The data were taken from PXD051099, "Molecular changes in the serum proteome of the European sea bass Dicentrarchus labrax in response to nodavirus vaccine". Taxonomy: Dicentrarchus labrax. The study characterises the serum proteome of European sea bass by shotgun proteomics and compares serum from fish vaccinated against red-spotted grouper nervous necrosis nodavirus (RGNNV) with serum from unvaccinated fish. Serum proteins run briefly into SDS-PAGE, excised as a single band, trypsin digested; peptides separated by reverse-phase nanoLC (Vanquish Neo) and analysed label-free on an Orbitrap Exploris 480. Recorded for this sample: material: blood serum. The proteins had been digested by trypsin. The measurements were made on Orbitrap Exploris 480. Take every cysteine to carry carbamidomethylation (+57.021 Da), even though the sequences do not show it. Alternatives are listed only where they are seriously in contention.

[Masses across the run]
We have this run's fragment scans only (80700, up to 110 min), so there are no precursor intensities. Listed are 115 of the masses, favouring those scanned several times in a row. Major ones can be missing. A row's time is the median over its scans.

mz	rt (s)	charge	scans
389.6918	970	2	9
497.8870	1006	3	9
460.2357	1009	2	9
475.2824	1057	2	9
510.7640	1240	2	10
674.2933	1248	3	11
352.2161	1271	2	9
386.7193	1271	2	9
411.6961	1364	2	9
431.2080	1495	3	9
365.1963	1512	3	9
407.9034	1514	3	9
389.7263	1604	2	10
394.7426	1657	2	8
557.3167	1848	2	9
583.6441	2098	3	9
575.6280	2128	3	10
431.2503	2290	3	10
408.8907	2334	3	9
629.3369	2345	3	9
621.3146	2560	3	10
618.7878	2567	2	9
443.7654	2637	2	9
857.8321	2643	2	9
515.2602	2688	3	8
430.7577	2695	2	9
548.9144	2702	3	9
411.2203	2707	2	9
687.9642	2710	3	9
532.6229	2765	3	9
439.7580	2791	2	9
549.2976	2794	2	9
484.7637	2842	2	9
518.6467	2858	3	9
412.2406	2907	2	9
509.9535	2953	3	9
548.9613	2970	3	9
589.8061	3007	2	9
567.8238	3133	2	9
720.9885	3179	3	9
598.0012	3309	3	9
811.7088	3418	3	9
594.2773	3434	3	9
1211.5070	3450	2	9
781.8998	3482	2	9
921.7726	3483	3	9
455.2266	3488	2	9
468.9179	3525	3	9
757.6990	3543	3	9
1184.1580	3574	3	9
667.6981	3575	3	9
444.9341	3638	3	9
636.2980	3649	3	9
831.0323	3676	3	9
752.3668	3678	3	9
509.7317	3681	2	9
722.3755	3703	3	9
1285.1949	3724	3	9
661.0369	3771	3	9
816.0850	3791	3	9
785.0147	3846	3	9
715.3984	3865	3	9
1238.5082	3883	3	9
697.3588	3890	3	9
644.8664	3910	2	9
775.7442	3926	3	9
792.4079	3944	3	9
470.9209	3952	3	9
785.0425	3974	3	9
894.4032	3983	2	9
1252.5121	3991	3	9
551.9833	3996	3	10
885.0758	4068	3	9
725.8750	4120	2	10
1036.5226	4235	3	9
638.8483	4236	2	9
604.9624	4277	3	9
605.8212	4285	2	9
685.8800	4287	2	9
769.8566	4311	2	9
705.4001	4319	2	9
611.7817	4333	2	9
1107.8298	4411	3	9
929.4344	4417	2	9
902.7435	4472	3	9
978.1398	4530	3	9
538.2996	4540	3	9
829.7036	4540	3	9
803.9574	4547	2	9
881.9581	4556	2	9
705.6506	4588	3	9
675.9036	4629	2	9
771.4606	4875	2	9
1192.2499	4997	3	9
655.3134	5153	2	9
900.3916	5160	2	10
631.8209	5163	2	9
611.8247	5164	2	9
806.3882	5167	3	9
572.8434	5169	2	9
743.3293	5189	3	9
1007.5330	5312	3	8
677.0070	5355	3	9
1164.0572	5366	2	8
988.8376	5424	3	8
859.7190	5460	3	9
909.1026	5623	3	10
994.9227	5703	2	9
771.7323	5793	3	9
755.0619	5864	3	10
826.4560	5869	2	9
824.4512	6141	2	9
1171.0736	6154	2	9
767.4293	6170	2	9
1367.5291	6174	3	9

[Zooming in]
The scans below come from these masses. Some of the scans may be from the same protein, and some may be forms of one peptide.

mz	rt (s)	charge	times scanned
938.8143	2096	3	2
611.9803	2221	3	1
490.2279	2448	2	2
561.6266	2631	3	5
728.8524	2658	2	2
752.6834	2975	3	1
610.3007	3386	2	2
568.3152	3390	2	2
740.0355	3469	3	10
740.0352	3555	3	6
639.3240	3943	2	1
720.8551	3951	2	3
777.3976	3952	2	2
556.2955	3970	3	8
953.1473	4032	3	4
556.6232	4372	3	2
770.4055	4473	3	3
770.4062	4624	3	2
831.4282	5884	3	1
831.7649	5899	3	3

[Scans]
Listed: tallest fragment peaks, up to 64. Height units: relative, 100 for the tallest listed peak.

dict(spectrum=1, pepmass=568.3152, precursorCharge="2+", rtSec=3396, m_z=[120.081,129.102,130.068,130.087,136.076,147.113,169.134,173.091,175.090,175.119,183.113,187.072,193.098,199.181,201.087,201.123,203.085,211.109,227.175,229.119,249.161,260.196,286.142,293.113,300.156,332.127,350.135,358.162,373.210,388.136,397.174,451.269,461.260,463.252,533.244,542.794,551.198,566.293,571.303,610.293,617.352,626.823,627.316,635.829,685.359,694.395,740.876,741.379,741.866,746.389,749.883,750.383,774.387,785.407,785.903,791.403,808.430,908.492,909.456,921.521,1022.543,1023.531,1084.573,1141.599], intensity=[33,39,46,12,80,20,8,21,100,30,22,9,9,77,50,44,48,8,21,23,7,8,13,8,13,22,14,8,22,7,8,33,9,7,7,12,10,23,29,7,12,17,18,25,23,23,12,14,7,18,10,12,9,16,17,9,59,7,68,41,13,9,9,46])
Candidates, best first: {"LLYQ[Deamidated]EEVLK": "95%"}
From: Alpha-2-macroglobulin (LOC127362165, A0A8P4G730)
Fragment assignments: 147.113 -> y1 | 260.196 -> y2 | 617.352 -> y5 | 746.389 -> y6 | 909.456 -> y7 | 1022.543 -> y8 | 227.175 -> b2 | 129.102 -> y1-18 | 130.087 -> y1-17 | 199.181 -> a2 | 358.162 -> int EEV | 388.136 -> int Q[Deamidated]EE | 551.198 -> int YQ[Deamidated]EE | 136.076 -> Imm-Y

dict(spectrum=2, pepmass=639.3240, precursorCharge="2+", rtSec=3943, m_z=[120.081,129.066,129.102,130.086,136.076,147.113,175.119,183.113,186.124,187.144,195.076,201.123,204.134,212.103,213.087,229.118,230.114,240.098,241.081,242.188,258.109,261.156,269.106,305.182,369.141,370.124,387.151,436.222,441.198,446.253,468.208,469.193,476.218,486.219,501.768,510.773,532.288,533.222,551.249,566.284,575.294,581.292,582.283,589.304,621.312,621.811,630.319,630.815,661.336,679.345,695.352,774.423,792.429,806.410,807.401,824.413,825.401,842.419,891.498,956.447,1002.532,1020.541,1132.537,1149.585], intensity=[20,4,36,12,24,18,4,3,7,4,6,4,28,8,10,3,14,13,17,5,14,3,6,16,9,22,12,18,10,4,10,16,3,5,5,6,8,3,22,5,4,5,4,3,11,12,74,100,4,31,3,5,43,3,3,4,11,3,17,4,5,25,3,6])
Candidates, best first: {"QEEVLKDMTGK": "99%"}
From: Alpha-2-macroglobulin (LOC127362165, A0A8P4G730)
Fragment assignments: 147.113 -> y1 | 204.134 -> y2 | 305.182 -> y3 | 436.222 -> y4 | 551.249 -> y5 | 679.345 -> y6 | 792.429 -> y7 | 891.498 -> y8 | 446.253 -> y8^2+ | 1020.541 -> y9 | 510.773 -> y9^2+ | 1149.585 -> y10 | 575.294 -> y10^2+ | 258.109 -> b2 | 387.151 -> b3 | 486.219 -> b4 | 842.419 -> b7 | 129.102 -> y1-18 | 130.086 -> y1-17 | 186.124 -> y2-18 | 661.336 -> y6-18 | 774.423 -> y7-18 | 1002.532 -> y9-18 | 501.768 -> y9-18^2+ | 566.284 -> y10-18^2+ | 240.098 -> b2-18 | 241.081 -> b2-17 | 369.141 -> b3-18 | 370.124 -> b3-17 | 468.208 -> b4-18 | 469.193 -> b4-17 | 581.292 -> b5-18 | 582.283 -> b5-17 | 824.413 -> b7-18 | 825.401 -> b7-17 | 956.447 -> b8-17 | 230.114 -> a2 | 630.319 -> parent-18^2+ | 630.815 -> parent-17^2+ | 201.123 -> int EV-28 | 229.118 -> int EV | 242.188 -> int LK | 476.218 -> int KDMT

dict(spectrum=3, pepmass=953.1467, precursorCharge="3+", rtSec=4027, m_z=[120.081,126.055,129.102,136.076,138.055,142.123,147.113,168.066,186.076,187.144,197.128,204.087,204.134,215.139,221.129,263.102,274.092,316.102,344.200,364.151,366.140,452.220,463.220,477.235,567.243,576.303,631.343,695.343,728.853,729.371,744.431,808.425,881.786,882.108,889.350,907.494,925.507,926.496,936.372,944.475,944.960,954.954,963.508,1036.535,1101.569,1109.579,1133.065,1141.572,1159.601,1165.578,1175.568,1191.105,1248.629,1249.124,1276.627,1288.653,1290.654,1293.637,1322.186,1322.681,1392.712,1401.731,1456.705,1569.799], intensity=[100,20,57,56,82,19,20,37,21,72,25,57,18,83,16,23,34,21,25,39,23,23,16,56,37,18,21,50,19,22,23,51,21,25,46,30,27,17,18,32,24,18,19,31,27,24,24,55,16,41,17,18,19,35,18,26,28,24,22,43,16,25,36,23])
Candidates, best first: {"LTFDVNQDNKLLYQEEVLKDM[Oxidation]TGK": "99%"}
From: Alpha-2-macroglobulin (LOC127362165, A0A8P4G730)
Fragment assignments: 147.113 -> y1 | 204.134 -> y2 | 452.220 -> y4 | 567.243 -> y5 | 695.343 -> y6 | 808.425 -> y7 | 907.494 -> y8 | 1036.535 -> y9 | 1165.578 -> y10 | 1293.637 -> y11 | 1456.705 -> y12 | 728.853 -> y12^2+ | 1569.799 -> y13 | 1141.572 -> y19^2+ | 1191.105 -> y20^2+ | 1248.629 -> y21^2+ | 215.139 -> b2 | 477.235 -> b4 | 576.303 -> b5 | 1175.568 -> b10 | 1288.653 -> b11 | 1401.731 -> b12 | 129.102 -> y1-18 | 631.343 -> y6-64 | 744.431 -> y7-64 | 1109.579 -> y19-64^2+ | 1133.065 -> y19-17^2+ | 197.128 -> b2-18 | 344.200 -> b3-18 | 187.144 -> a2 | 263.102 -> int FD | 364.151 -> int TFD | 463.220 -> int TFDV | 120.081 -> Imm-F | 136.076 -> Imm-Y | 1249.124 -> y21^2+ isotope

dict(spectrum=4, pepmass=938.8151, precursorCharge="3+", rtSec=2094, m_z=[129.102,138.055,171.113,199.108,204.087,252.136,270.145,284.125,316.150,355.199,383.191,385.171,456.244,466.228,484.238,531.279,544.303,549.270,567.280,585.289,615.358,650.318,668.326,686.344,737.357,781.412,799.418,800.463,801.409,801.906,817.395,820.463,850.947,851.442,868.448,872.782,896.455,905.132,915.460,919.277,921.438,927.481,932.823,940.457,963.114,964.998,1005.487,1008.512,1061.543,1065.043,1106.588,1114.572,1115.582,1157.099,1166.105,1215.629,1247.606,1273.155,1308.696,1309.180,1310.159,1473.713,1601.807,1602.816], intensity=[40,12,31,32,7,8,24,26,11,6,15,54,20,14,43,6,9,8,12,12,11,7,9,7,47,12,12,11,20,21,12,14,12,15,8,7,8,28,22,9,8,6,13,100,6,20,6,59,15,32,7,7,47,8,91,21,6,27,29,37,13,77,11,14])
Candidates, best first: {"TPADVTTLSVEVKPEADCTGKSQRPK": "99%"}
From: Alpha-2-macroglobulin (LOC127362165, A0A8P4G730)
Fragment assignments: 615.358 -> y5 | 800.463 -> y7 | 1061.543 -> y9 | 531.279 -> y9^2+ | 1247.606 -> y11 | 1473.713 -> y13 | 737.357 -> y13^2+ | 1601.807 -> y14 | 801.409 -> y14^2+ | 850.947 -> y15^2+ | 915.460 -> y16^2+ | 964.998 -> y17^2+ | 1008.512 -> y18^2+ | 1065.043 -> y19^2+ | 1115.582 -> y20^2+ | 1166.105 -> y21^2+ | 1215.629 -> y22^2+ | 1273.155 -> y23^2+ | 872.782 -> y24^3+ | 905.132 -> y25^3+ | 199.108 -> b2 | 270.145 -> b3 | 385.171 -> b4 | 484.238 -> b5 | 585.289 -> b6 | 686.344 -> b7 | 799.418 -> b8 | 1114.572 -> b11 | 129.102 -> y1-18 | 1106.588 -> y20-18^2+ | 1157.099 -> y21-18^2+ | 252.136 -> b3-18 | 466.228 -> b5-18 | 567.280 -> b6-18 | 668.326 -> b7-18 | 781.412 -> b8-18 | 868.448 -> b9-18 | 171.113 -> a2 | 456.244 -> a5 | 932.823 -> parent-18^3+ | 284.125 -> int PAD | 316.150 -> int DVT | 355.199 -> int KPE | 383.191 -> int PADV | 801.906 -> y14^2+ isotope | 851.442 -> y15^2+ isotope | 1602.816 -> y14 isotope

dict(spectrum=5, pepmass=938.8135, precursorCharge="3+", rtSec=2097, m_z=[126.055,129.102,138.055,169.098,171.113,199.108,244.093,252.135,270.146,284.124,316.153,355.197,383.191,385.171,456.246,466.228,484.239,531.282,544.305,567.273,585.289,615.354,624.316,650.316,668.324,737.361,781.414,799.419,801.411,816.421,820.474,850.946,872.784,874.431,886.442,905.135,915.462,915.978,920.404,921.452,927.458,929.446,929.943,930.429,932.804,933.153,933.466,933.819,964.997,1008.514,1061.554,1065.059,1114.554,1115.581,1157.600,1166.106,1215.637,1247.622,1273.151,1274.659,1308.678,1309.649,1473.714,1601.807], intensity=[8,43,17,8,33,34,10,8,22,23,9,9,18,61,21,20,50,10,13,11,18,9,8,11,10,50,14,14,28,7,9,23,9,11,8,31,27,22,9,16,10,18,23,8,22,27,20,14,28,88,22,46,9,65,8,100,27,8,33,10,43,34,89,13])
The same precursor as scan 4 and at about the same time. Shared peaks include that scan's y18^2+, y19^2+, y20^2+, y21^2+, y22^2+, y23^2+, y24^3+ and y25^3+.
Candidates, best first: {"TPADVTTLSVEVKPEADCTGKSQRPK": "99%"}
From: Alpha-2-macroglobulin (LOC127362165, A0A8P4G730)
Fragment assignments: 615.354 -> y5 | 1061.554 -> y9 | 531.282 -> y9^2+ | 1247.622 -> y11 | 624.316 -> y11^2+ | 1473.714 -> y13 | 737.361 -> y13^2+ | 1601.807 -> y14 | 801.411 -> y14^2+ | 850.946 -> y15^2+ | 915.462 -> y16^2+ | 964.997 -> y17^2+ | 1008.514 -> y18^2+ | 1065.059 -> y19^2+ | 1115.581 -> y20^2+ | 1166.106 -> y21^2+ | 1215.637 -> y22^2+ | 1273.151 -> y23^2+ | 1308.678 -> y24^2+ | 872.784 -> y24^3+ | 905.135 -> y25^3+ | 199.108 -> b2 | 270.146 -> b3 | 385.171 -> b4 | 484.239 -> b5 | 585.289 -> b6 | 799.419 -> b8 | 886.442 -> b9 | 1114.554 -> b11 | 129.102 -> y1-18 | 1157.600 -> y21-17^2+ | 252.135 -> b3-18 | 466.228 -> b5-18 | 567.273 -> b6-18 | 668.324 -> b7-18 | 781.414 -> b8-18 | 171.113 -> a2 | 456.246 -> a5 | 932.804 -> parent-18^3+ | 933.153 -> parent-17^3+ | 169.098 -> int PA | 284.124 -> int PAD | 316.153 -> int DVT | 355.197 -> int KPE | 383.191 -> int PADV

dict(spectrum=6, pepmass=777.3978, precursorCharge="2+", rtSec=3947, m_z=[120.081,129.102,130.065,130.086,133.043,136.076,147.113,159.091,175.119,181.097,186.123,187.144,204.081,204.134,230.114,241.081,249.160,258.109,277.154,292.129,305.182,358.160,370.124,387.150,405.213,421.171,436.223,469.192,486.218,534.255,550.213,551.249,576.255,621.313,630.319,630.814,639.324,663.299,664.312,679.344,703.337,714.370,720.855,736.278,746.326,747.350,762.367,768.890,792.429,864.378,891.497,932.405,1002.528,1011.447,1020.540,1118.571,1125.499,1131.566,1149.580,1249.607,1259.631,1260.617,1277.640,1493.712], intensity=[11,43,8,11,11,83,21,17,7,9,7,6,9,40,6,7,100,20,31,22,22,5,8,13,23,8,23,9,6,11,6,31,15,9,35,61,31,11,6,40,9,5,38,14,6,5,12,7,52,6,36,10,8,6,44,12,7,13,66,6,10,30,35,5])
Compared with scan 2, the neutral mass is about 276.15 Da heavier. Shared peaks include scan 2's y3, y4, y5, y6, y7, y8, y9 and y10. Shifted by that mass: scan 2's b2 to 534.255 (b4 here), b3 to 663.299 (b5 here), b4 to 762.367 (b6 here), b7 to 1118.571 (b9 here).
Candidates, best first: {"LYQEEVLKDMTGK": "99%"}
From: Alpha-2-macroglobulin (LOC127362165, A0A8P4G730)
Fragment assignments: 147.113 -> y1 | 204.134 -> y2 | 305.182 -> y3 | 436.223 -> y4 | 551.249 -> y5 | 679.344 -> y6 | 792.429 -> y7 | 891.497 -> y8 | 1020.540 -> y9 | 1149.580 -> y10 | 1277.640 -> y11 | 639.324 -> y11^2+ | 720.855 -> y12^2+ | 277.154 -> b2 | 405.213 -> b3 | 534.255 -> b4 | 663.299 -> b5 | 762.367 -> b6 | 1118.571 -> b9 | 1249.607 -> b10 | 129.102 -> y1-18 | 130.086 -> y1-17 | 186.123 -> y2-18 | 1002.528 -> y9-18 | 1131.566 -> y10-18 | 1259.631 -> y11-18 | 1260.617 -> y11-17 | 630.319 -> y11-18^2+ | 630.814 -> y11-17^2+ | 249.160 -> a2 | 768.890 -> parent-17^2+ | 230.114 -> int QE-28 | 258.109 -> int QE | 292.129 -> int YQ | 358.160 -> int EEV | 387.150 -> int QEE | 421.171 -> int YQE | 486.218 -> int QEEV | 550.213 -> int YQEE | 136.076 -> Imm-Y

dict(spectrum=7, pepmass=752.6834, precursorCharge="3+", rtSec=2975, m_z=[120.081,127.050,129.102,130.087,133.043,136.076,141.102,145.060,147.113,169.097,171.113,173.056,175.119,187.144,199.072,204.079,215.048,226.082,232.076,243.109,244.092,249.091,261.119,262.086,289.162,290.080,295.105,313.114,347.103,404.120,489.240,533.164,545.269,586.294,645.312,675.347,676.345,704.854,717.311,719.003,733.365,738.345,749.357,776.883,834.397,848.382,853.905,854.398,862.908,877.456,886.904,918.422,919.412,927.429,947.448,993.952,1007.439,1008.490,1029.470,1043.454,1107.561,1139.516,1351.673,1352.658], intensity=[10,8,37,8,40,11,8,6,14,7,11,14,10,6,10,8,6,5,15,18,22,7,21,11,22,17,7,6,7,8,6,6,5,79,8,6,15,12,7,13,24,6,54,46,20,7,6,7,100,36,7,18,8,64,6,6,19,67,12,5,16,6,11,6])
Candidates, best first: {"TPADVTTLSVEVKPEADCTGK and a calcium ion in place of two protons (+37.947 Da), position not fixed by the fragments": "40%"}
From: Alpha-2-macroglobulin (LOC127362165, A0A8P4G730), if the peptide is right
Fragment assignments: 147.113 -> y1 | 886.904 -> y16^2+ | 993.952 -> y18^2+ | 1029.470 -> y19^2+ | 719.003 -> y20^3+ | 129.102 -> y1-18 | 130.087 -> y1-17 | 927.429 -> y17-18^2+ | 171.113 -> a2 | 133.043 -> Imm-C(cam)

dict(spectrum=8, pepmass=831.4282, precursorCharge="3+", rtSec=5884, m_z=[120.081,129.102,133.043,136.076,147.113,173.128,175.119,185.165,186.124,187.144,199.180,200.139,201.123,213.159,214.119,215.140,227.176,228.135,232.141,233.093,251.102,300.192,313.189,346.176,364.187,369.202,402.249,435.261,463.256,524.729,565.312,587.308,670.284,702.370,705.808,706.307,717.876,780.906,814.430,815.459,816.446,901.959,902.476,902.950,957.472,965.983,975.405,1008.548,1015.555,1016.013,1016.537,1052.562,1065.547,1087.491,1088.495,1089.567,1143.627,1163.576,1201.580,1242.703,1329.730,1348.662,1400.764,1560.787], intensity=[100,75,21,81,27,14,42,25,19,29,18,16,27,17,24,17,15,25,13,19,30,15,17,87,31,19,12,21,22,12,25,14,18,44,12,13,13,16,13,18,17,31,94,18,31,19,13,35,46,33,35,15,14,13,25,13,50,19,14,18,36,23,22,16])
Candidates, best first: {"YSLVVQGNACASVQISLHYNIR": "99%"}
From: Alpha-2-macroglobulin (LOC127362165, A0A8P4G730)
Fragment assignments: 175.119 -> y1 | 402.249 -> y3 | 565.312 -> y4 | 702.370 -> y5 | 815.459 -> y6 | 902.476 -> y7 | 1015.555 -> y8 | 1143.627 -> y9 | 1242.703 -> y10 | 1329.730 -> y11 | 1400.764 -> y12 | 1560.787 -> y13 | 780.906 -> y13^2+ | 901.959 -> y16^2+ | 965.983 -> y17^2+ | 251.102 -> b2 | 364.187 -> b3 | 463.256 -> b4 | 957.472 -> y17-17^2+ | 233.093 -> b2-18 | 346.176 -> b3-18 | 435.261 -> a4 | 173.128 -> int SL-28 | 185.165 -> int LV-28 | 200.139 -> int VQ-28 | 201.123 -> int SL | 213.159 -> int LV | 228.135 -> int VQ | 300.192 -> int SLV | 133.043 -> Imm-C(cam) | 136.076 -> Imm-Y

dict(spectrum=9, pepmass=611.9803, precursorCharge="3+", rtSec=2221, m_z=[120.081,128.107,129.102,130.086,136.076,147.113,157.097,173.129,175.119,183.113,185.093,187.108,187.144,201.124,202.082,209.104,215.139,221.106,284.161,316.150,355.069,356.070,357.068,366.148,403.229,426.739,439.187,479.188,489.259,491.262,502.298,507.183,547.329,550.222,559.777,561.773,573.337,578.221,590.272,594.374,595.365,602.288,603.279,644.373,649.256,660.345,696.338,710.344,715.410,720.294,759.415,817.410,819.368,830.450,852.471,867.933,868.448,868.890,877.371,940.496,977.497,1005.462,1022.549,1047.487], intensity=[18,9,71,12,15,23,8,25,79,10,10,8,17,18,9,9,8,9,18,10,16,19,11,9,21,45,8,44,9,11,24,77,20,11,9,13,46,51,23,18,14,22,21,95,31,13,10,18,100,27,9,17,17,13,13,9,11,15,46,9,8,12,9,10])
Candidates, best first: {"VTTLSVEVKPEADCTGK": "90%"}
From: Alpha-2-macroglobulin (LOC127362165, A0A8P4G730)
Fragment assignments: 147.113 -> y1 | 877.371 -> y8 | 439.187 -> y8^2+ | 1005.462 -> y9 | 710.344 -> y13^2+ | 817.410 -> y15^2+ | 867.933 -> y16^2+ | 201.124 -> b2 | 129.102 -> y1-18 | 130.086 -> y1-17 | 187.108 -> y2-17 | 183.113 -> b2-18 | 284.161 -> b3-18 | 173.129 -> a2

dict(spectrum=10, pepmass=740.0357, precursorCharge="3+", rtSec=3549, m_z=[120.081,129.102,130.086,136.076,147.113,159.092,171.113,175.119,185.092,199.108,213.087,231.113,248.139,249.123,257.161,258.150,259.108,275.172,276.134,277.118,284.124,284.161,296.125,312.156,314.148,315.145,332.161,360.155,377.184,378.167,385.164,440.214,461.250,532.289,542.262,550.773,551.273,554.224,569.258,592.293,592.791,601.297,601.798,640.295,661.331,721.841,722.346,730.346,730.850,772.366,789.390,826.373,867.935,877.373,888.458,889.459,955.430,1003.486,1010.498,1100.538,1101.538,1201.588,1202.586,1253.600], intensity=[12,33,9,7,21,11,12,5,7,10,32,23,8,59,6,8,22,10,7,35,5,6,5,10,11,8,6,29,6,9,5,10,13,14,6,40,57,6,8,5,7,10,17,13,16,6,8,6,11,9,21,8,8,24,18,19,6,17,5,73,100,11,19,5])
Against scan 9, this peptide measures about 384.17 Da heavier. Shared peaks include scan 9's y1, y8 and y16^2+.
Candidates, best first: {"TPADVTTLSVEVKPEADCTGK": "60%"}
From: Alpha-2-macroglobulin (LOC127362165, A0A8P4G730), if the peptide is right
Fragment assignments: 147.113 -> y1 | 877.373 -> y8 | 867.935 -> y16^2+ | 1010.498 -> y19^2+ | 199.108 -> b2 | 129.102 -> y1-18 | 130.086 -> y1-17 | 171.113 -> a2

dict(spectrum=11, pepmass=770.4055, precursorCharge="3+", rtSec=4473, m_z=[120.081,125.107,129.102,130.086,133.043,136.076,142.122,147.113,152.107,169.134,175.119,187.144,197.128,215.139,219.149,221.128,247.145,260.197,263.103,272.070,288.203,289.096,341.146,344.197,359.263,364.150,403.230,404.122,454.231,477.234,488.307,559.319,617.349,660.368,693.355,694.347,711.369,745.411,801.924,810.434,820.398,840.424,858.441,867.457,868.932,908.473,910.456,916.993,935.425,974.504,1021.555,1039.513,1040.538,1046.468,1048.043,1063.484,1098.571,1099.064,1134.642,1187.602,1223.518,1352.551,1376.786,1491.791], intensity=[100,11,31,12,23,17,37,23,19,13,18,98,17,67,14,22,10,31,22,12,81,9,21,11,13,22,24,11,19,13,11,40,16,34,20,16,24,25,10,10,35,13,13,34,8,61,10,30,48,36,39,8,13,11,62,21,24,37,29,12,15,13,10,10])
Compared with scan 3, this peptide measures about 548.22 Da lighter. Shared peaks include scan 3's b2, b4 and y1. Moved by the same mass: that scan's y7 to 260.197 (y2 here), y8 to 359.263 (y3 here), y9 to 488.307 (y4 here), y10 to 617.349 (y5 here), y11 to 745.411 (y6 here).
Candidates, best first: {"LTFDVNQDNKLLYQEEVLK": "99%"}
From: Alpha-2-macroglobulin (LOC127362165, A0A8P4G730)
Fragment assignments: 147.113 -> y1 | 260.197 -> y2 | 359.263 -> y3 | 488.307 -> y4 | 617.349 -> y5 | 745.411 -> y6 | 908.473 -> y7 | 1021.555 -> y8 | 1134.642 -> y9 | 1376.786 -> y11 | 1491.791 -> y12 | 810.434 -> y13^2+ | 867.457 -> y14^2+ | 916.993 -> y15^2+ | 974.504 -> y16^2+ | 1048.043 -> y17^2+ | 1098.571 -> y18^2+ | 215.139 -> b2 | 477.234 -> b4 | 129.102 -> y1-18 | 130.086 -> y1-17 | 801.924 -> y13-17^2+ | 858.441 -> y14-18^2+ | 197.128 -> b2-18 | 344.197 -> b3-18 | 187.144 -> a2 | 263.103 -> int FD | 364.150 -> int TFD | 120.081 -> Imm-F | 136.076 -> Imm-Y | 1099.064 -> y18^2+ isotope

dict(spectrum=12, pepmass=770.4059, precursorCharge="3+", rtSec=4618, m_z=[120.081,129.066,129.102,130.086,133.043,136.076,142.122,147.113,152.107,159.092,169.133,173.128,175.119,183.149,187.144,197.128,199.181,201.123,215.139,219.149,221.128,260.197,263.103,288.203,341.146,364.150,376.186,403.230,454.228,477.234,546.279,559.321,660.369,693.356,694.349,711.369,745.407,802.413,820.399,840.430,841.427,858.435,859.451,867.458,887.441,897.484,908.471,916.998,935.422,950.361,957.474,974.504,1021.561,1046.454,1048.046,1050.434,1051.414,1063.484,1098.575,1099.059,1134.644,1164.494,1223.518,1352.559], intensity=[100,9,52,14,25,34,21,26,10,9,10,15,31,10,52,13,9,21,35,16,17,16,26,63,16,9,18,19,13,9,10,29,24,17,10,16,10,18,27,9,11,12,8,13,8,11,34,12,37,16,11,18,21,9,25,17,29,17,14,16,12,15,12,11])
The same precursor as scan 11, but 2 min later. The peaks in common include that scan's y7, y8, y9, y14^2+, y15^2+, y16^2+, y17^2+ and y18^2+.
Candidates, best first: {"LTFDVNQDNKLLYQEEVLK": "99%"}
From: Alpha-2-macroglobulin (LOC127362165, A0A8P4G730)
Fragment assignments: 147.113 -> y1 | 260.197 -> y2 | 745.407 -> y6 | 908.471 -> y7 | 1021.561 -> y8 | 1134.644 -> y9 | 867.458 -> y14^2+ | 916.998 -> y15^2+ | 974.504 -> y16^2+ | 1048.046 -> y17^2+ | 1098.575 -> y18^2+ | 215.139 -> b2 | 477.234 -> b4 | 129.102 -> y1-18 | 130.086 -> y1-17 | 197.128 -> b2-18 | 187.144 -> a2 | 364.150 -> int TFD | 120.081 -> Imm-F | 136.076 -> Imm-Y

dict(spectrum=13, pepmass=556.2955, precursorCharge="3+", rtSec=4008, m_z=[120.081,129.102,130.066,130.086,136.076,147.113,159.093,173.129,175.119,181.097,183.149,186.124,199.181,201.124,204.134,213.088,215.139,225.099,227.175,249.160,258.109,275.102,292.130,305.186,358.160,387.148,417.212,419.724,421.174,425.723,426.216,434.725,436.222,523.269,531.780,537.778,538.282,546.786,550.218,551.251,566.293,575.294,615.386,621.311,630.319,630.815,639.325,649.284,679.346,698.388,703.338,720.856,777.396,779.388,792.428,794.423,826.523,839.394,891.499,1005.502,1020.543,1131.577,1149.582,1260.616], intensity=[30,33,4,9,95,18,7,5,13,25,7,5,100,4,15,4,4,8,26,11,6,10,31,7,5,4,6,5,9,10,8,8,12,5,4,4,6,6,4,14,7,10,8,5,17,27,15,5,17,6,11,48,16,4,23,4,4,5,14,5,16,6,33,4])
Relative to scan 6, this peptide measures about 113.08 Da heavier. Recurring here: that scan's y5, y6, y7, y8, y9, y10, y11^2+ and y12^2+.
Candidates, best first: {"LLYQEEVLKDMTGK": "99%"}
From: Alpha-2-macroglobulin (LOC127362165, A0A8P4G730)
Fragment assignments: 147.113 -> y1 | 204.134 -> y2 | 305.186 -> y3 | 436.222 -> y4 | 551.251 -> y5 | 679.346 -> y6 | 792.428 -> y7 | 891.499 -> y8 | 1020.543 -> y9 | 1149.582 -> y10 | 575.294 -> y10^2+ | 639.325 -> y11^2+ | 720.856 -> y12^2+ | 777.396 -> y13^2+ | 227.175 -> b2 | 129.102 -> y1-18 | 130.086 -> y1-17 | 186.124 -> y2-18 | 1131.577 -> y10-18 | 566.293 -> y10-18^2+ | 1260.616 -> y11-17 | 630.815 -> y11-17^2+ | 630.319 -> b5-17 | 199.181 -> a2 | 258.109 -> int QE | 292.130 -> int YQ | 358.160 -> int EEV | 387.148 -> int QEE | 421.174 -> int YQE | 550.218 -> int YQEE | 136.076 -> Imm-Y

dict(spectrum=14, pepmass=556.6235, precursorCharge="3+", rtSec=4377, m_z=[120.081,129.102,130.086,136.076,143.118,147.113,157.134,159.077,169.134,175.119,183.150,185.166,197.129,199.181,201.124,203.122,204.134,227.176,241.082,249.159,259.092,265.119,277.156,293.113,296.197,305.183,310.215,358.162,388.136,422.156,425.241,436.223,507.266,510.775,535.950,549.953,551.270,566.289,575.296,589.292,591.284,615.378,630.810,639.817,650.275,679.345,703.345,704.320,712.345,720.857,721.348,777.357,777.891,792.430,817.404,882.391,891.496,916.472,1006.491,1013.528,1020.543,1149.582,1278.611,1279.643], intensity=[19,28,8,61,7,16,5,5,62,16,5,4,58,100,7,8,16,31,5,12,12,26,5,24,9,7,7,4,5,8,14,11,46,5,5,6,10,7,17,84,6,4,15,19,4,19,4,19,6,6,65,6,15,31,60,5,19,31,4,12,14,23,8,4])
Compared with scan 13, this peptide measures about 0.98 Da heavier. Shared peaks include scan 13's y3, y4, y6, y7, y8, y9, y10 and y10^2+. Shifted by that mass, divided by the ion's charge: scan 13's y11^2+ to 639.817, y12^2+ to 721.348, y13^2+ to 777.891.
Candidates, best first: {"LLYQ[Deamidated]EEVLKDMTGK": "99%"}
From: Alpha-2-macroglobulin (LOC127362165, A0A8P4G730)
Fragment assignments: 147.113 -> y1 | 204.134 -> y2 | 305.183 -> y3 | 436.223 -> y4 | 679.345 -> y6 | 792.430 -> y7 | 891.496 -> y8 | 1020.543 -> y9 | 510.775 -> y9^2+ | 1149.582 -> y10 | 575.296 -> y10^2+ | 639.817 -> y11^2+ | 721.348 -> y12^2+ | 777.891 -> y13^2+ | 227.176 -> b2 | 129.102 -> y1-18 | 130.086 -> y1-17 | 566.289 -> y10-18^2+ | 630.810 -> y11-18^2+ | 712.345 -> y12-18^2+ | 199.181 -> a2 | 159.077 -> int TG | 241.082 -> int Q[Deamidated]E-18 | 249.159 -> int LY-28 | 259.092 -> int Q[Deamidated]E | 265.119 -> int YQ[Deamidated]-28 | 277.156 -> int LY | 293.113 -> int YQ[Deamidated] | 358.162 -> int EEV | 388.136 -> int Q[Deamidated]EE | 422.156 -> int YQ[Deamidated]E | 136.076 -> Imm-Y

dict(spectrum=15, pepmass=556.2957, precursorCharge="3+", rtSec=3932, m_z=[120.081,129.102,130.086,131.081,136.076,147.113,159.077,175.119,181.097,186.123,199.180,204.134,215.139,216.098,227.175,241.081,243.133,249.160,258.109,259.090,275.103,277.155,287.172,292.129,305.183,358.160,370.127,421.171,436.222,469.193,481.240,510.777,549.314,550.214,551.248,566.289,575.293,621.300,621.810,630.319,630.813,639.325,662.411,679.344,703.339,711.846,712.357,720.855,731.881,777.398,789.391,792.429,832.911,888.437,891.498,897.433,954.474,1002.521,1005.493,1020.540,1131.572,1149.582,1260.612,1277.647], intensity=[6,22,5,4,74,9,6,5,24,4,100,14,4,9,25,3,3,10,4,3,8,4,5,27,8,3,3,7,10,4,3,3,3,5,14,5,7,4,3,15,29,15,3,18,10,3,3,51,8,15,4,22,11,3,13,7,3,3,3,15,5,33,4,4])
Same precursor as scan 13. Recurring here: that scan's y7, y8, y9, y10, y10^2+, y11^2+, y12^2+ and y13^2+.
Candidates, best first: {"LLYQEEVLKDMTGK": "99%"}
From: Alpha-2-macroglobulin (LOC127362165, A0A8P4G730)
Fragment assignments: 147.113 -> y1 | 204.134 -> y2 | 305.183 -> y3 | 436.222 -> y4 | 551.248 -> y5 | 679.344 -> y6 | 792.429 -> y7 | 891.498 -> y8 | 1020.540 -> y9 | 510.777 -> y9^2+ | 1149.582 -> y10 | 575.293 -> y10^2+ | 1277.647 -> y11 | 639.325 -> y11^2+ | 720.855 -> y12^2+ | 777.398 -> y13^2+ | 227.175 -> b2 | 129.102 -> y1-18 | 130.086 -> y1-17 | 186.123 -> y2-18 | 287.172 -> y3-18 | 1002.521 -> y9-18 | 1131.572 -> y10-18 | 566.289 -> y10-18^2+ | 1260.612 -> y11-17 | 630.813 -> y11-17^2+ | 711.846 -> y12-18^2+ | 630.319 -> b5-17 | 199.180 -> a2 | 131.081 -> int TG-28 | 159.077 -> int TG | 241.081 -> int EE-18 | 249.160 -> int LY-28 | 258.109 -> int QE | 259.090 -> int EE | 277.155 -> int LY | 292.129 -> int YQ | 358.160 -> int EEV | 421.171 -> int YQE | 550.214 -> int YQEE | 136.076 -> Imm-Y

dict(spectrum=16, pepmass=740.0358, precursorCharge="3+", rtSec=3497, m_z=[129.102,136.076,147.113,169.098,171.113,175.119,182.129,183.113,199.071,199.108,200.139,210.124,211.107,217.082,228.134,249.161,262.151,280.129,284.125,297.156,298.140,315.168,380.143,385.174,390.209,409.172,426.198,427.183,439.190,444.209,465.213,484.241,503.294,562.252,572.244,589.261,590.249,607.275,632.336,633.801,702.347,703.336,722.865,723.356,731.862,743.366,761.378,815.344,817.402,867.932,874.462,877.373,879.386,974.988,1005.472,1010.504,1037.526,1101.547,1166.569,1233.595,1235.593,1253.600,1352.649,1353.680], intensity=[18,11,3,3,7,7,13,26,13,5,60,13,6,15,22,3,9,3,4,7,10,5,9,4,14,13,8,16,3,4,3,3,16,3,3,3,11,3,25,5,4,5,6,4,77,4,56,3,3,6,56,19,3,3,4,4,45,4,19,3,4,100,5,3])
Relative to scan 9, this peptide measures about 384.17 Da heavier. Shared peaks include scan 9's y1, y8, y8^2+, y9, y15^2+ and y16^2+.
Candidates, best first: {"TPADVTTLSVEVKPEADCTGK": "90%"}
From: Alpha-2-macroglobulin (LOC127362165, A0A8P4G730)
Fragment assignments: 147.113 -> y1 | 465.213 -> y4 | 877.373 -> y8 | 439.190 -> y8^2+ | 1005.472 -> y9 | 1233.595 -> y11 | 817.402 -> y15^2+ | 867.932 -> y16^2+ | 974.988 -> y18^2+ | 1010.504 -> y19^2+ | 199.108 -> b2 | 385.174 -> b4 | 484.241 -> b5 | 129.102 -> y1-18 | 171.113 -> a2
Further peaks fit a co-eluting peptide: QVSEYLEEIQSR, charge 2, m/z 740.87; its peaks: 175.119 -> y1 | 228.134 -> b2 | 262.151 -> y2 | 315.168 -> b3 | 390.209 -> y3 | 444.209 -> b4 | 503.294 -> y4 | 607.275 -> b5 | 632.336 -> y5 | 761.378 -> y6 | 874.462 -> y7 | 1037.526 -> y8 | 1166.569 -> y9 | 1253.600 -> y10

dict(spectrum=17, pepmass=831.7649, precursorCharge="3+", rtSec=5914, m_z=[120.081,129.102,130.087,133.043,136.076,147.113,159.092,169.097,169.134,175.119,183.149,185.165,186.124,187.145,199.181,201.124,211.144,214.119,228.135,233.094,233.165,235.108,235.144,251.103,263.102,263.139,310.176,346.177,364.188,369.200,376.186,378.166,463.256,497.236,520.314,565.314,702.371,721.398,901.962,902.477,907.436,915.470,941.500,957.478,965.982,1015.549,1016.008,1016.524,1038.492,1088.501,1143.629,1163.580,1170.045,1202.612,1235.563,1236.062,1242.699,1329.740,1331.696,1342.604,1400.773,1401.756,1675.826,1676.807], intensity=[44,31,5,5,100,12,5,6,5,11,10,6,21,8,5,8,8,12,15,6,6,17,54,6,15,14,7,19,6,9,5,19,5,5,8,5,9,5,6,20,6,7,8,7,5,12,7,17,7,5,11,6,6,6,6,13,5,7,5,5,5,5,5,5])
Candidates, best first: {"YSLVVQGNACASVQISLHYNIR at M+1": "99%"}
From: Alpha-2-macroglobulin (LOC127362165, A0A8P4G730)
Fragment assignments: 175.119 -> y1 | 565.314 -> y4 | 702.371 -> y5 | 902.477 -> y7 | 1143.629 -> y9 | 1242.699 -> y10 | 1329.740 -> y11 | 1400.773 -> y12 | 901.962 -> y16^2+ | 965.982 -> y17^2+ | 251.103 -> b2 | 364.188 -> b3 | 463.256 -> b4 | 957.478 -> y17-17^2+ | 233.094 -> b2-18 | 346.177 -> b3-18 | 915.470 -> b9-17 | 133.043 -> Imm-C(cam) | 136.076 -> Imm-Y

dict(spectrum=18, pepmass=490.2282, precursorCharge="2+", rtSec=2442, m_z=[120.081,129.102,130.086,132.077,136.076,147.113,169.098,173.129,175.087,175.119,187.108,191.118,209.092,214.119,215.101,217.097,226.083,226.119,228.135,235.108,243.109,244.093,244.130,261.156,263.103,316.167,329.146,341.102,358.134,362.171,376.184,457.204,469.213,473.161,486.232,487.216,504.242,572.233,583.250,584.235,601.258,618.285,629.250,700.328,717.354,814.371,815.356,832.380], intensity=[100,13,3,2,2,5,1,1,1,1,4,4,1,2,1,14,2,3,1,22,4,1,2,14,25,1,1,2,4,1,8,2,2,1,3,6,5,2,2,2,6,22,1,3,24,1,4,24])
Candidates, best first: {"FDVNQDNK": "99%"}
From: Alpha-2-macroglobulin (LOC127362165, A0A8P4G730)
Fragment assignments: 147.113 -> y1 | 261.156 -> y2 | 376.184 -> y3 | 504.242 -> y4 | 618.285 -> y5 | 717.354 -> y6 | 832.380 -> y7 | 263.103 -> b2 | 362.171 -> b3 | 129.102 -> y1-18 | 130.086 -> y1-17 | 244.130 -> y2-17 | 486.232 -> y4-18 | 487.216 -> y4-17 | 601.258 -> y5-17 | 700.328 -> y6-17 | 814.371 -> y7-18 | 815.356 -> y7-17 | 235.108 -> a2 | 187.108 -> int DV-28 | 214.119 -> int VN | 215.101 -> int DV | 243.109 -> int NQ | 244.093 -> int QD | 329.146 -> int DVN | 358.134 -> int NQD | 457.204 -> int DVNQ | 120.081 -> Imm-F

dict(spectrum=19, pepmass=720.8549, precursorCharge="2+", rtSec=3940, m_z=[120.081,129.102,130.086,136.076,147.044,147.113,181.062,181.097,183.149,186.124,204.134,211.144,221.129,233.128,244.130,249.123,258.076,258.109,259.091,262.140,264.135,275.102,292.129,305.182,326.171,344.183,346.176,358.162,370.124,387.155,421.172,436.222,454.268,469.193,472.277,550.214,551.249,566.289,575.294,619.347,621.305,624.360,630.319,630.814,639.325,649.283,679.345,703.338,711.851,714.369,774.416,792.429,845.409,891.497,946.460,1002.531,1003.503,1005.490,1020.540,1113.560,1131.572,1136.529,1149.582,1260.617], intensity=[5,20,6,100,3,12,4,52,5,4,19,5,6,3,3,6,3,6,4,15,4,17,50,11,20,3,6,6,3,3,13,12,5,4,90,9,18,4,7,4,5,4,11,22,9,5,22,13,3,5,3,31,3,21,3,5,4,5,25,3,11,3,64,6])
Relative to scan 6, this peptide measures about 113.09 Da lighter. Shared peaks include scan 6's y4, y5, y6, y7, y8, y9, y10 and y11^2+. Moved by the same mass: that scan's b3 to 292.129 (b2 here), b4 to 421.172 (b3 here), b5 to 550.214 (b4 here), b6 to 649.283 (b5 here), b9 to 1005.490 (b8 here).
Candidates, best first: {"YQEEVLKDMTGK": "99%"}
From: Alpha-2-macroglobulin (LOC127362165, A0A8P4G730)
Fragment assignments: 147.113 -> y1 | 204.134 -> y2 | 305.182 -> y3 | 436.222 -> y4 | 551.249 -> y5 | 679.345 -> y6 | 792.429 -> y7 | 891.497 -> y8 | 1020.540 -> y9 | 1149.582 -> y10 | 575.294 -> y10^2+ | 639.325 -> y11^2+ | 292.129 -> b2 | 421.172 -> b3 | 550.214 -> b4 | 649.283 -> b5 | 1005.490 -> b8 | 1136.529 -> b9 | 129.102 -> y1-18 | 130.086 -> y1-17 | 186.124 -> y2-18 | 774.416 -> y7-18 | 1002.531 -> y9-18 | 1131.572 -> y10-18 | 566.289 -> y10-18^2+ | 1260.617 -> y11-17 | 630.319 -> y11-18^2+ | 630.814 -> y11-17^2+ | 275.102 -> b2-17 | 264.135 -> a2 | 711.851 -> parent-18^2+ | 244.130 -> int KD | 258.109 -> int QE | 259.091 -> int EE | 358.162 -> int EEV | 136.076 -> Imm-Y

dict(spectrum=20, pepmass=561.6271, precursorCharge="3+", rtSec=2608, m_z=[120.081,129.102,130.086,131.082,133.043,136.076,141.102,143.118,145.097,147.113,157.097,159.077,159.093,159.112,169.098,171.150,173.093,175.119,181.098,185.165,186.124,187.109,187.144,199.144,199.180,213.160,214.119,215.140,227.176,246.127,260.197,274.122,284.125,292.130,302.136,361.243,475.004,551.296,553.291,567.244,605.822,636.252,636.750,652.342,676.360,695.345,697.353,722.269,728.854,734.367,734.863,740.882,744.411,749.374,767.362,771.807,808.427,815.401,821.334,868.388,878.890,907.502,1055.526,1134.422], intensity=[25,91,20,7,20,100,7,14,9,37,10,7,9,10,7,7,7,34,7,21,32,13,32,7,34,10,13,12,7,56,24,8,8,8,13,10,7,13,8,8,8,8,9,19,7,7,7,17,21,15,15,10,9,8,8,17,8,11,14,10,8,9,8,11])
Compared with scan 15, the neutral mass is about 15.99 Da heavier. The peaks in common include that scan's b2 and y1. Shifted by that mass, divided by the ion's charge: scan 15's y5 to 567.244, y6 to 695.345, y7 to 808.427, y8 to 907.502, y12^2+ to 728.854.
Candidates, best first: {"LLYQEEVLKDM[Oxidation]TGK": "90%"}
From: Alpha-2-macroglobulin (LOC127362165, A0A8P4G730)
Fragment assignments: 147.113 -> y1 | 567.244 -> y5 | 284.125 -> y5^2+ | 695.345 -> y6 | 808.427 -> y7 | 907.502 -> y8 | 728.854 -> y12^2+ | 227.176 -> b2 | 129.102 -> y1-18 | 130.086 -> y1-17 | 186.124 -> y2-18 | 187.109 -> y2-17 | 199.180 -> a2 | 136.076 -> Imm-Y

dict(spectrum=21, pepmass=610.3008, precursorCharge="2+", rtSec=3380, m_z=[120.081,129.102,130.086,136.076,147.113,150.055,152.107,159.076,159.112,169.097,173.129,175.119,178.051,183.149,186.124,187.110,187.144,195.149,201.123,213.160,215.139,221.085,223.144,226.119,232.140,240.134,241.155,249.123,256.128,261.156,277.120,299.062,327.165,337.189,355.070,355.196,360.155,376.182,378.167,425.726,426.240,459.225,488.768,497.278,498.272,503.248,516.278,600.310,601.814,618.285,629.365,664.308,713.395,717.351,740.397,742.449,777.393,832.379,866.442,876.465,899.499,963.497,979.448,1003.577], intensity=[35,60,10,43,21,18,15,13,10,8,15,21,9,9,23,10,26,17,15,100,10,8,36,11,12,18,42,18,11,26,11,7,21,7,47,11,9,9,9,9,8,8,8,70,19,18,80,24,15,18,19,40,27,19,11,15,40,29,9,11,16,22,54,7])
Compared with scan 18, this peptide measures about 240.15 Da heavier. Shared peaks include that scan's y1, y2, y3, y5, y6 and y7. Shifted by that mass: scan 18's b2 to 503.248 (b4 here).
Candidates, best first: {"[Delta:H(2)C(2)]-LTFDVNQDNK": "85%"}
From: Alpha-2-macroglobulin (LOC127362165, A0A8P4G730)
Fragment assignments: 147.113 -> y1 | 261.156 -> y2 | 376.182 -> y3 | 618.285 -> y5 | 717.351 -> y6 | 832.379 -> y7 | 979.448 -> y8 | 241.155 -> b2 | 503.248 -> b4 | 129.102 -> y1-18 | 130.086 -> y1-17 | 223.144 -> b2-18 | 213.160 -> a2 | 120.081 -> Imm-F

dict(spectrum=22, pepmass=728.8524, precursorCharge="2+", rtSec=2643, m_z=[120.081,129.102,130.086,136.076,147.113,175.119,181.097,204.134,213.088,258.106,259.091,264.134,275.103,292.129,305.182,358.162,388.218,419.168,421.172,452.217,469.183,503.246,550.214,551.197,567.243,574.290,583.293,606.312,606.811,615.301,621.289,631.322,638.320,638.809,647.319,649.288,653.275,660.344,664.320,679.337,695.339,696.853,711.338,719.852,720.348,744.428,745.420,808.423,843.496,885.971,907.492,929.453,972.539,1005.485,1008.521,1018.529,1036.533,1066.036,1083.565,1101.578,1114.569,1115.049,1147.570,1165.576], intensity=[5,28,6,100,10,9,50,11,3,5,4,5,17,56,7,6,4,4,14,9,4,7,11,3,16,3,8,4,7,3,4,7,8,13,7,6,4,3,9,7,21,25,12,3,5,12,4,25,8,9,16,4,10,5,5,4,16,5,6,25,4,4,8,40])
Compared with scan 19, the neutral mass is about 15.99 Da heavier. Shared peaks include scan 19's b2, b3, b4, b5, b8, y1, y2 and y3. Moved by the same mass: that scan's y4 to 452.217, y5 to 567.243, y6 to 695.339, y7 to 808.423, y8 to 907.492.
Candidates, best first: {"YQEEVLKDM[Oxidation]TGK": "99%"}
From: Alpha-2-macroglobulin (LOC127362165, A0A8P4G730)
Fragment assignments: 147.113 -> y1 | 204.134 -> y2 | 305.182 -> y3 | 452.217 -> y4 | 567.243 -> y5 | 695.339 -> y6 | 808.423 -> y7 | 907.492 -> y8 | 1036.533 -> y9 | 1165.576 -> y10 | 583.293 -> y10^2+ | 647.319 -> y11^2+ | 292.129 -> b2 | 421.172 -> b3 | 550.214 -> b4 | 649.288 -> b5 | 1005.485 -> b8 | 503.246 -> b8^2+ | 129.102 -> y1-18 | 130.086 -> y1-17 | 388.218 -> y4-64 | 744.428 -> y7-64 | 843.496 -> y8-64 | 972.539 -> y9-64 | 1018.529 -> y9-18 | 1101.578 -> y10-64 | 1147.570 -> y10-18 | 574.290 -> y10-18^2+ | 638.320 -> y11-18^2+ | 638.809 -> y11-17^2+ | 275.103 -> b2-17 | 264.134 -> a2 | 621.289 -> a5 | 696.853 -> parent-64^2+ | 719.852 -> parent-18^2+ | 258.106 -> int QE | 259.091 -> int EE | 358.162 -> int EEV | 136.076 -> Imm-Y | 720.348 -> parent-18^2+ isotope

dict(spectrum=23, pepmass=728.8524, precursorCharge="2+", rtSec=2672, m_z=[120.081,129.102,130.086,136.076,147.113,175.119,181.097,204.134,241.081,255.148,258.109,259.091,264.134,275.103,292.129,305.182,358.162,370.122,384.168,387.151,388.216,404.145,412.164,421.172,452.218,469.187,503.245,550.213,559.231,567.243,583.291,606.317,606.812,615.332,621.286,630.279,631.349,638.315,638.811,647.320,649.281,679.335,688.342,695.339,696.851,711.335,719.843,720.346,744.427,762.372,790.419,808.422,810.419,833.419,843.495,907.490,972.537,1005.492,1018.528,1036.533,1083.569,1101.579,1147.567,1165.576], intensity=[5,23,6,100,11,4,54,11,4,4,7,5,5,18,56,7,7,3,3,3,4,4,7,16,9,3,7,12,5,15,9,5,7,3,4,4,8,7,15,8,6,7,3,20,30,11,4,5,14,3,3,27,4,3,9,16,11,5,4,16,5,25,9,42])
Same precursor as scan 22 and at about the same time. Shared peaks include that scan's y5, y6, y7, y8, y9, y10, y10^2+ and y11^2+.
Candidates, best first: {"YQEEVLKDM[Oxidation]TGK": "99%"}
From: Alpha-2-macroglobulin (LOC127362165, A0A8P4G730)
Fragment assignments: 147.113 -> y1 | 204.134 -> y2 | 305.182 -> y3 | 452.218 -> y4 | 567.243 -> y5 | 695.339 -> y6 | 808.422 -> y7 | 907.490 -> y8 | 1036.533 -> y9 | 1165.576 -> y10 | 583.291 -> y10^2+ | 647.320 -> y11^2+ | 292.129 -> b2 | 421.172 -> b3 | 550.213 -> b4 | 649.281 -> b5 | 762.372 -> b6 | 1005.492 -> b8 | 503.245 -> b8^2+ | 129.102 -> y1-18 | 130.086 -> y1-17 | 388.216 -> y4-64 | 744.427 -> y7-64 | 790.419 -> y7-18 | 843.495 -> y8-64 | 972.537 -> y9-64 | 1018.528 -> y9-18 | 1101.579 -> y10-64 | 1147.567 -> y10-18 | 638.315 -> y11-18^2+ | 638.811 -> y11-17^2+ | 275.103 -> b2-17 | 404.145 -> b3-17 | 264.134 -> a2 | 621.286 -> a5 | 696.851 -> parent-64^2+ | 719.843 -> parent-18^2+ | 241.081 -> int EE-18 | 258.109 -> int QE | 259.091 -> int EE | 358.162 -> int EEV | 387.151 -> int QEE | 136.076 -> Imm-Y | 720.346 -> parent-18^2+ isotope

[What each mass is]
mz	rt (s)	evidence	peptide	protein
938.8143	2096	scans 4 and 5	TPADVTTLSVEVKPEADCTGKSQRPK	Alpha-2-macroglobulin (A0A8P4G730)
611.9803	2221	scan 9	VTTLSVEVKPEADCTGK	Alpha-2-macroglobulin (A0A8P4G730)
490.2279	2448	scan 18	FDVNQDNK	Alpha-2-macroglobulin (A0A8P4G730)
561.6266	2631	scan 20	LLYQEEVLKDM[Oxidation]TGK	Alpha-2-macroglobulin (A0A8P4G730)
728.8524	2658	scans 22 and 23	YQEEVLKDM[Oxidation]TGK	Alpha-2-macroglobulin (A0A8P4G730)
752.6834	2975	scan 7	TPADVTTLSVEVKPEADCTGK and a calcium ion in place of two protons (+37.947 Da), position not fixed by the fragments (only a guess)	Alpha-2-macroglobulin (A0A8P4G730), if the peptide is right
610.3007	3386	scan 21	[Delta:H(2)C(2)]-LTFDVNQDNK	Alpha-2-macroglobulin (A0A8P4G730)
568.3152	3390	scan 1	LLYQ[Deamidated]EEVLK	Alpha-2-macroglobulin (A0A8P4G730)
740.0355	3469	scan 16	TPADVTTLSVEVKPEADCTGK	Alpha-2-macroglobulin (A0A8P4G730)
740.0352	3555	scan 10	TPADVTTLSVEVKPEADCTGK (uncertain)	Alpha-2-macroglobulin (A0A8P4G730), if the peptide is right
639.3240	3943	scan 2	QEEVLKDMTGK	Alpha-2-macroglobulin (A0A8P4G730)
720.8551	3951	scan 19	YQEEVLKDMTGK	Alpha-2-macroglobulin (A0A8P4G730)
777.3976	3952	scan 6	LYQEEVLKDMTGK	Alpha-2-macroglobulin (A0A8P4G730)
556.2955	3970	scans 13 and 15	LLYQEEVLKDMTGK	Alpha-2-macroglobulin (A0A8P4G730)
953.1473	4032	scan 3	LTFDVNQDNKLLYQEEVLKDM[Oxidation]TGK	Alpha-2-macroglobulin (A0A8P4G730)
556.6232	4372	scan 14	LLYQ[Deamidated]EEVLKDMTGK	Alpha-2-macroglobulin (A0A8P4G730)
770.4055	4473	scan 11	LTFDVNQDNKLLYQEEVLK	Alpha-2-macroglobulin (A0A8P4G730)
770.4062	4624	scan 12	LTFDVNQDNKLLYQEEVLK	Alpha-2-macroglobulin (A0A8P4G730)
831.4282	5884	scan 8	YSLVVQGNACASVQISLHYNIR	Alpha-2-macroglobulin (A0A8P4G730)
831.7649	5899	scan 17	YSLVVQGNACASVQISLHYNIR at M+1	Alpha-2-macroglobulin (A0A8P4G730)

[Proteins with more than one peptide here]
- Scans 1, 2, 3, 4, 5, 6, 8, 9, 11, 12, 13, 14, 15, 16, 17, 18, 19, 20, 21, 22 and 23: 13 peptides of Alpha-2-macroglobulin (LOC127362165, A0A8P4G730). These scans cover residues 1278-1349 of its 1460 residues. Scans 7 and 10 may belong here too.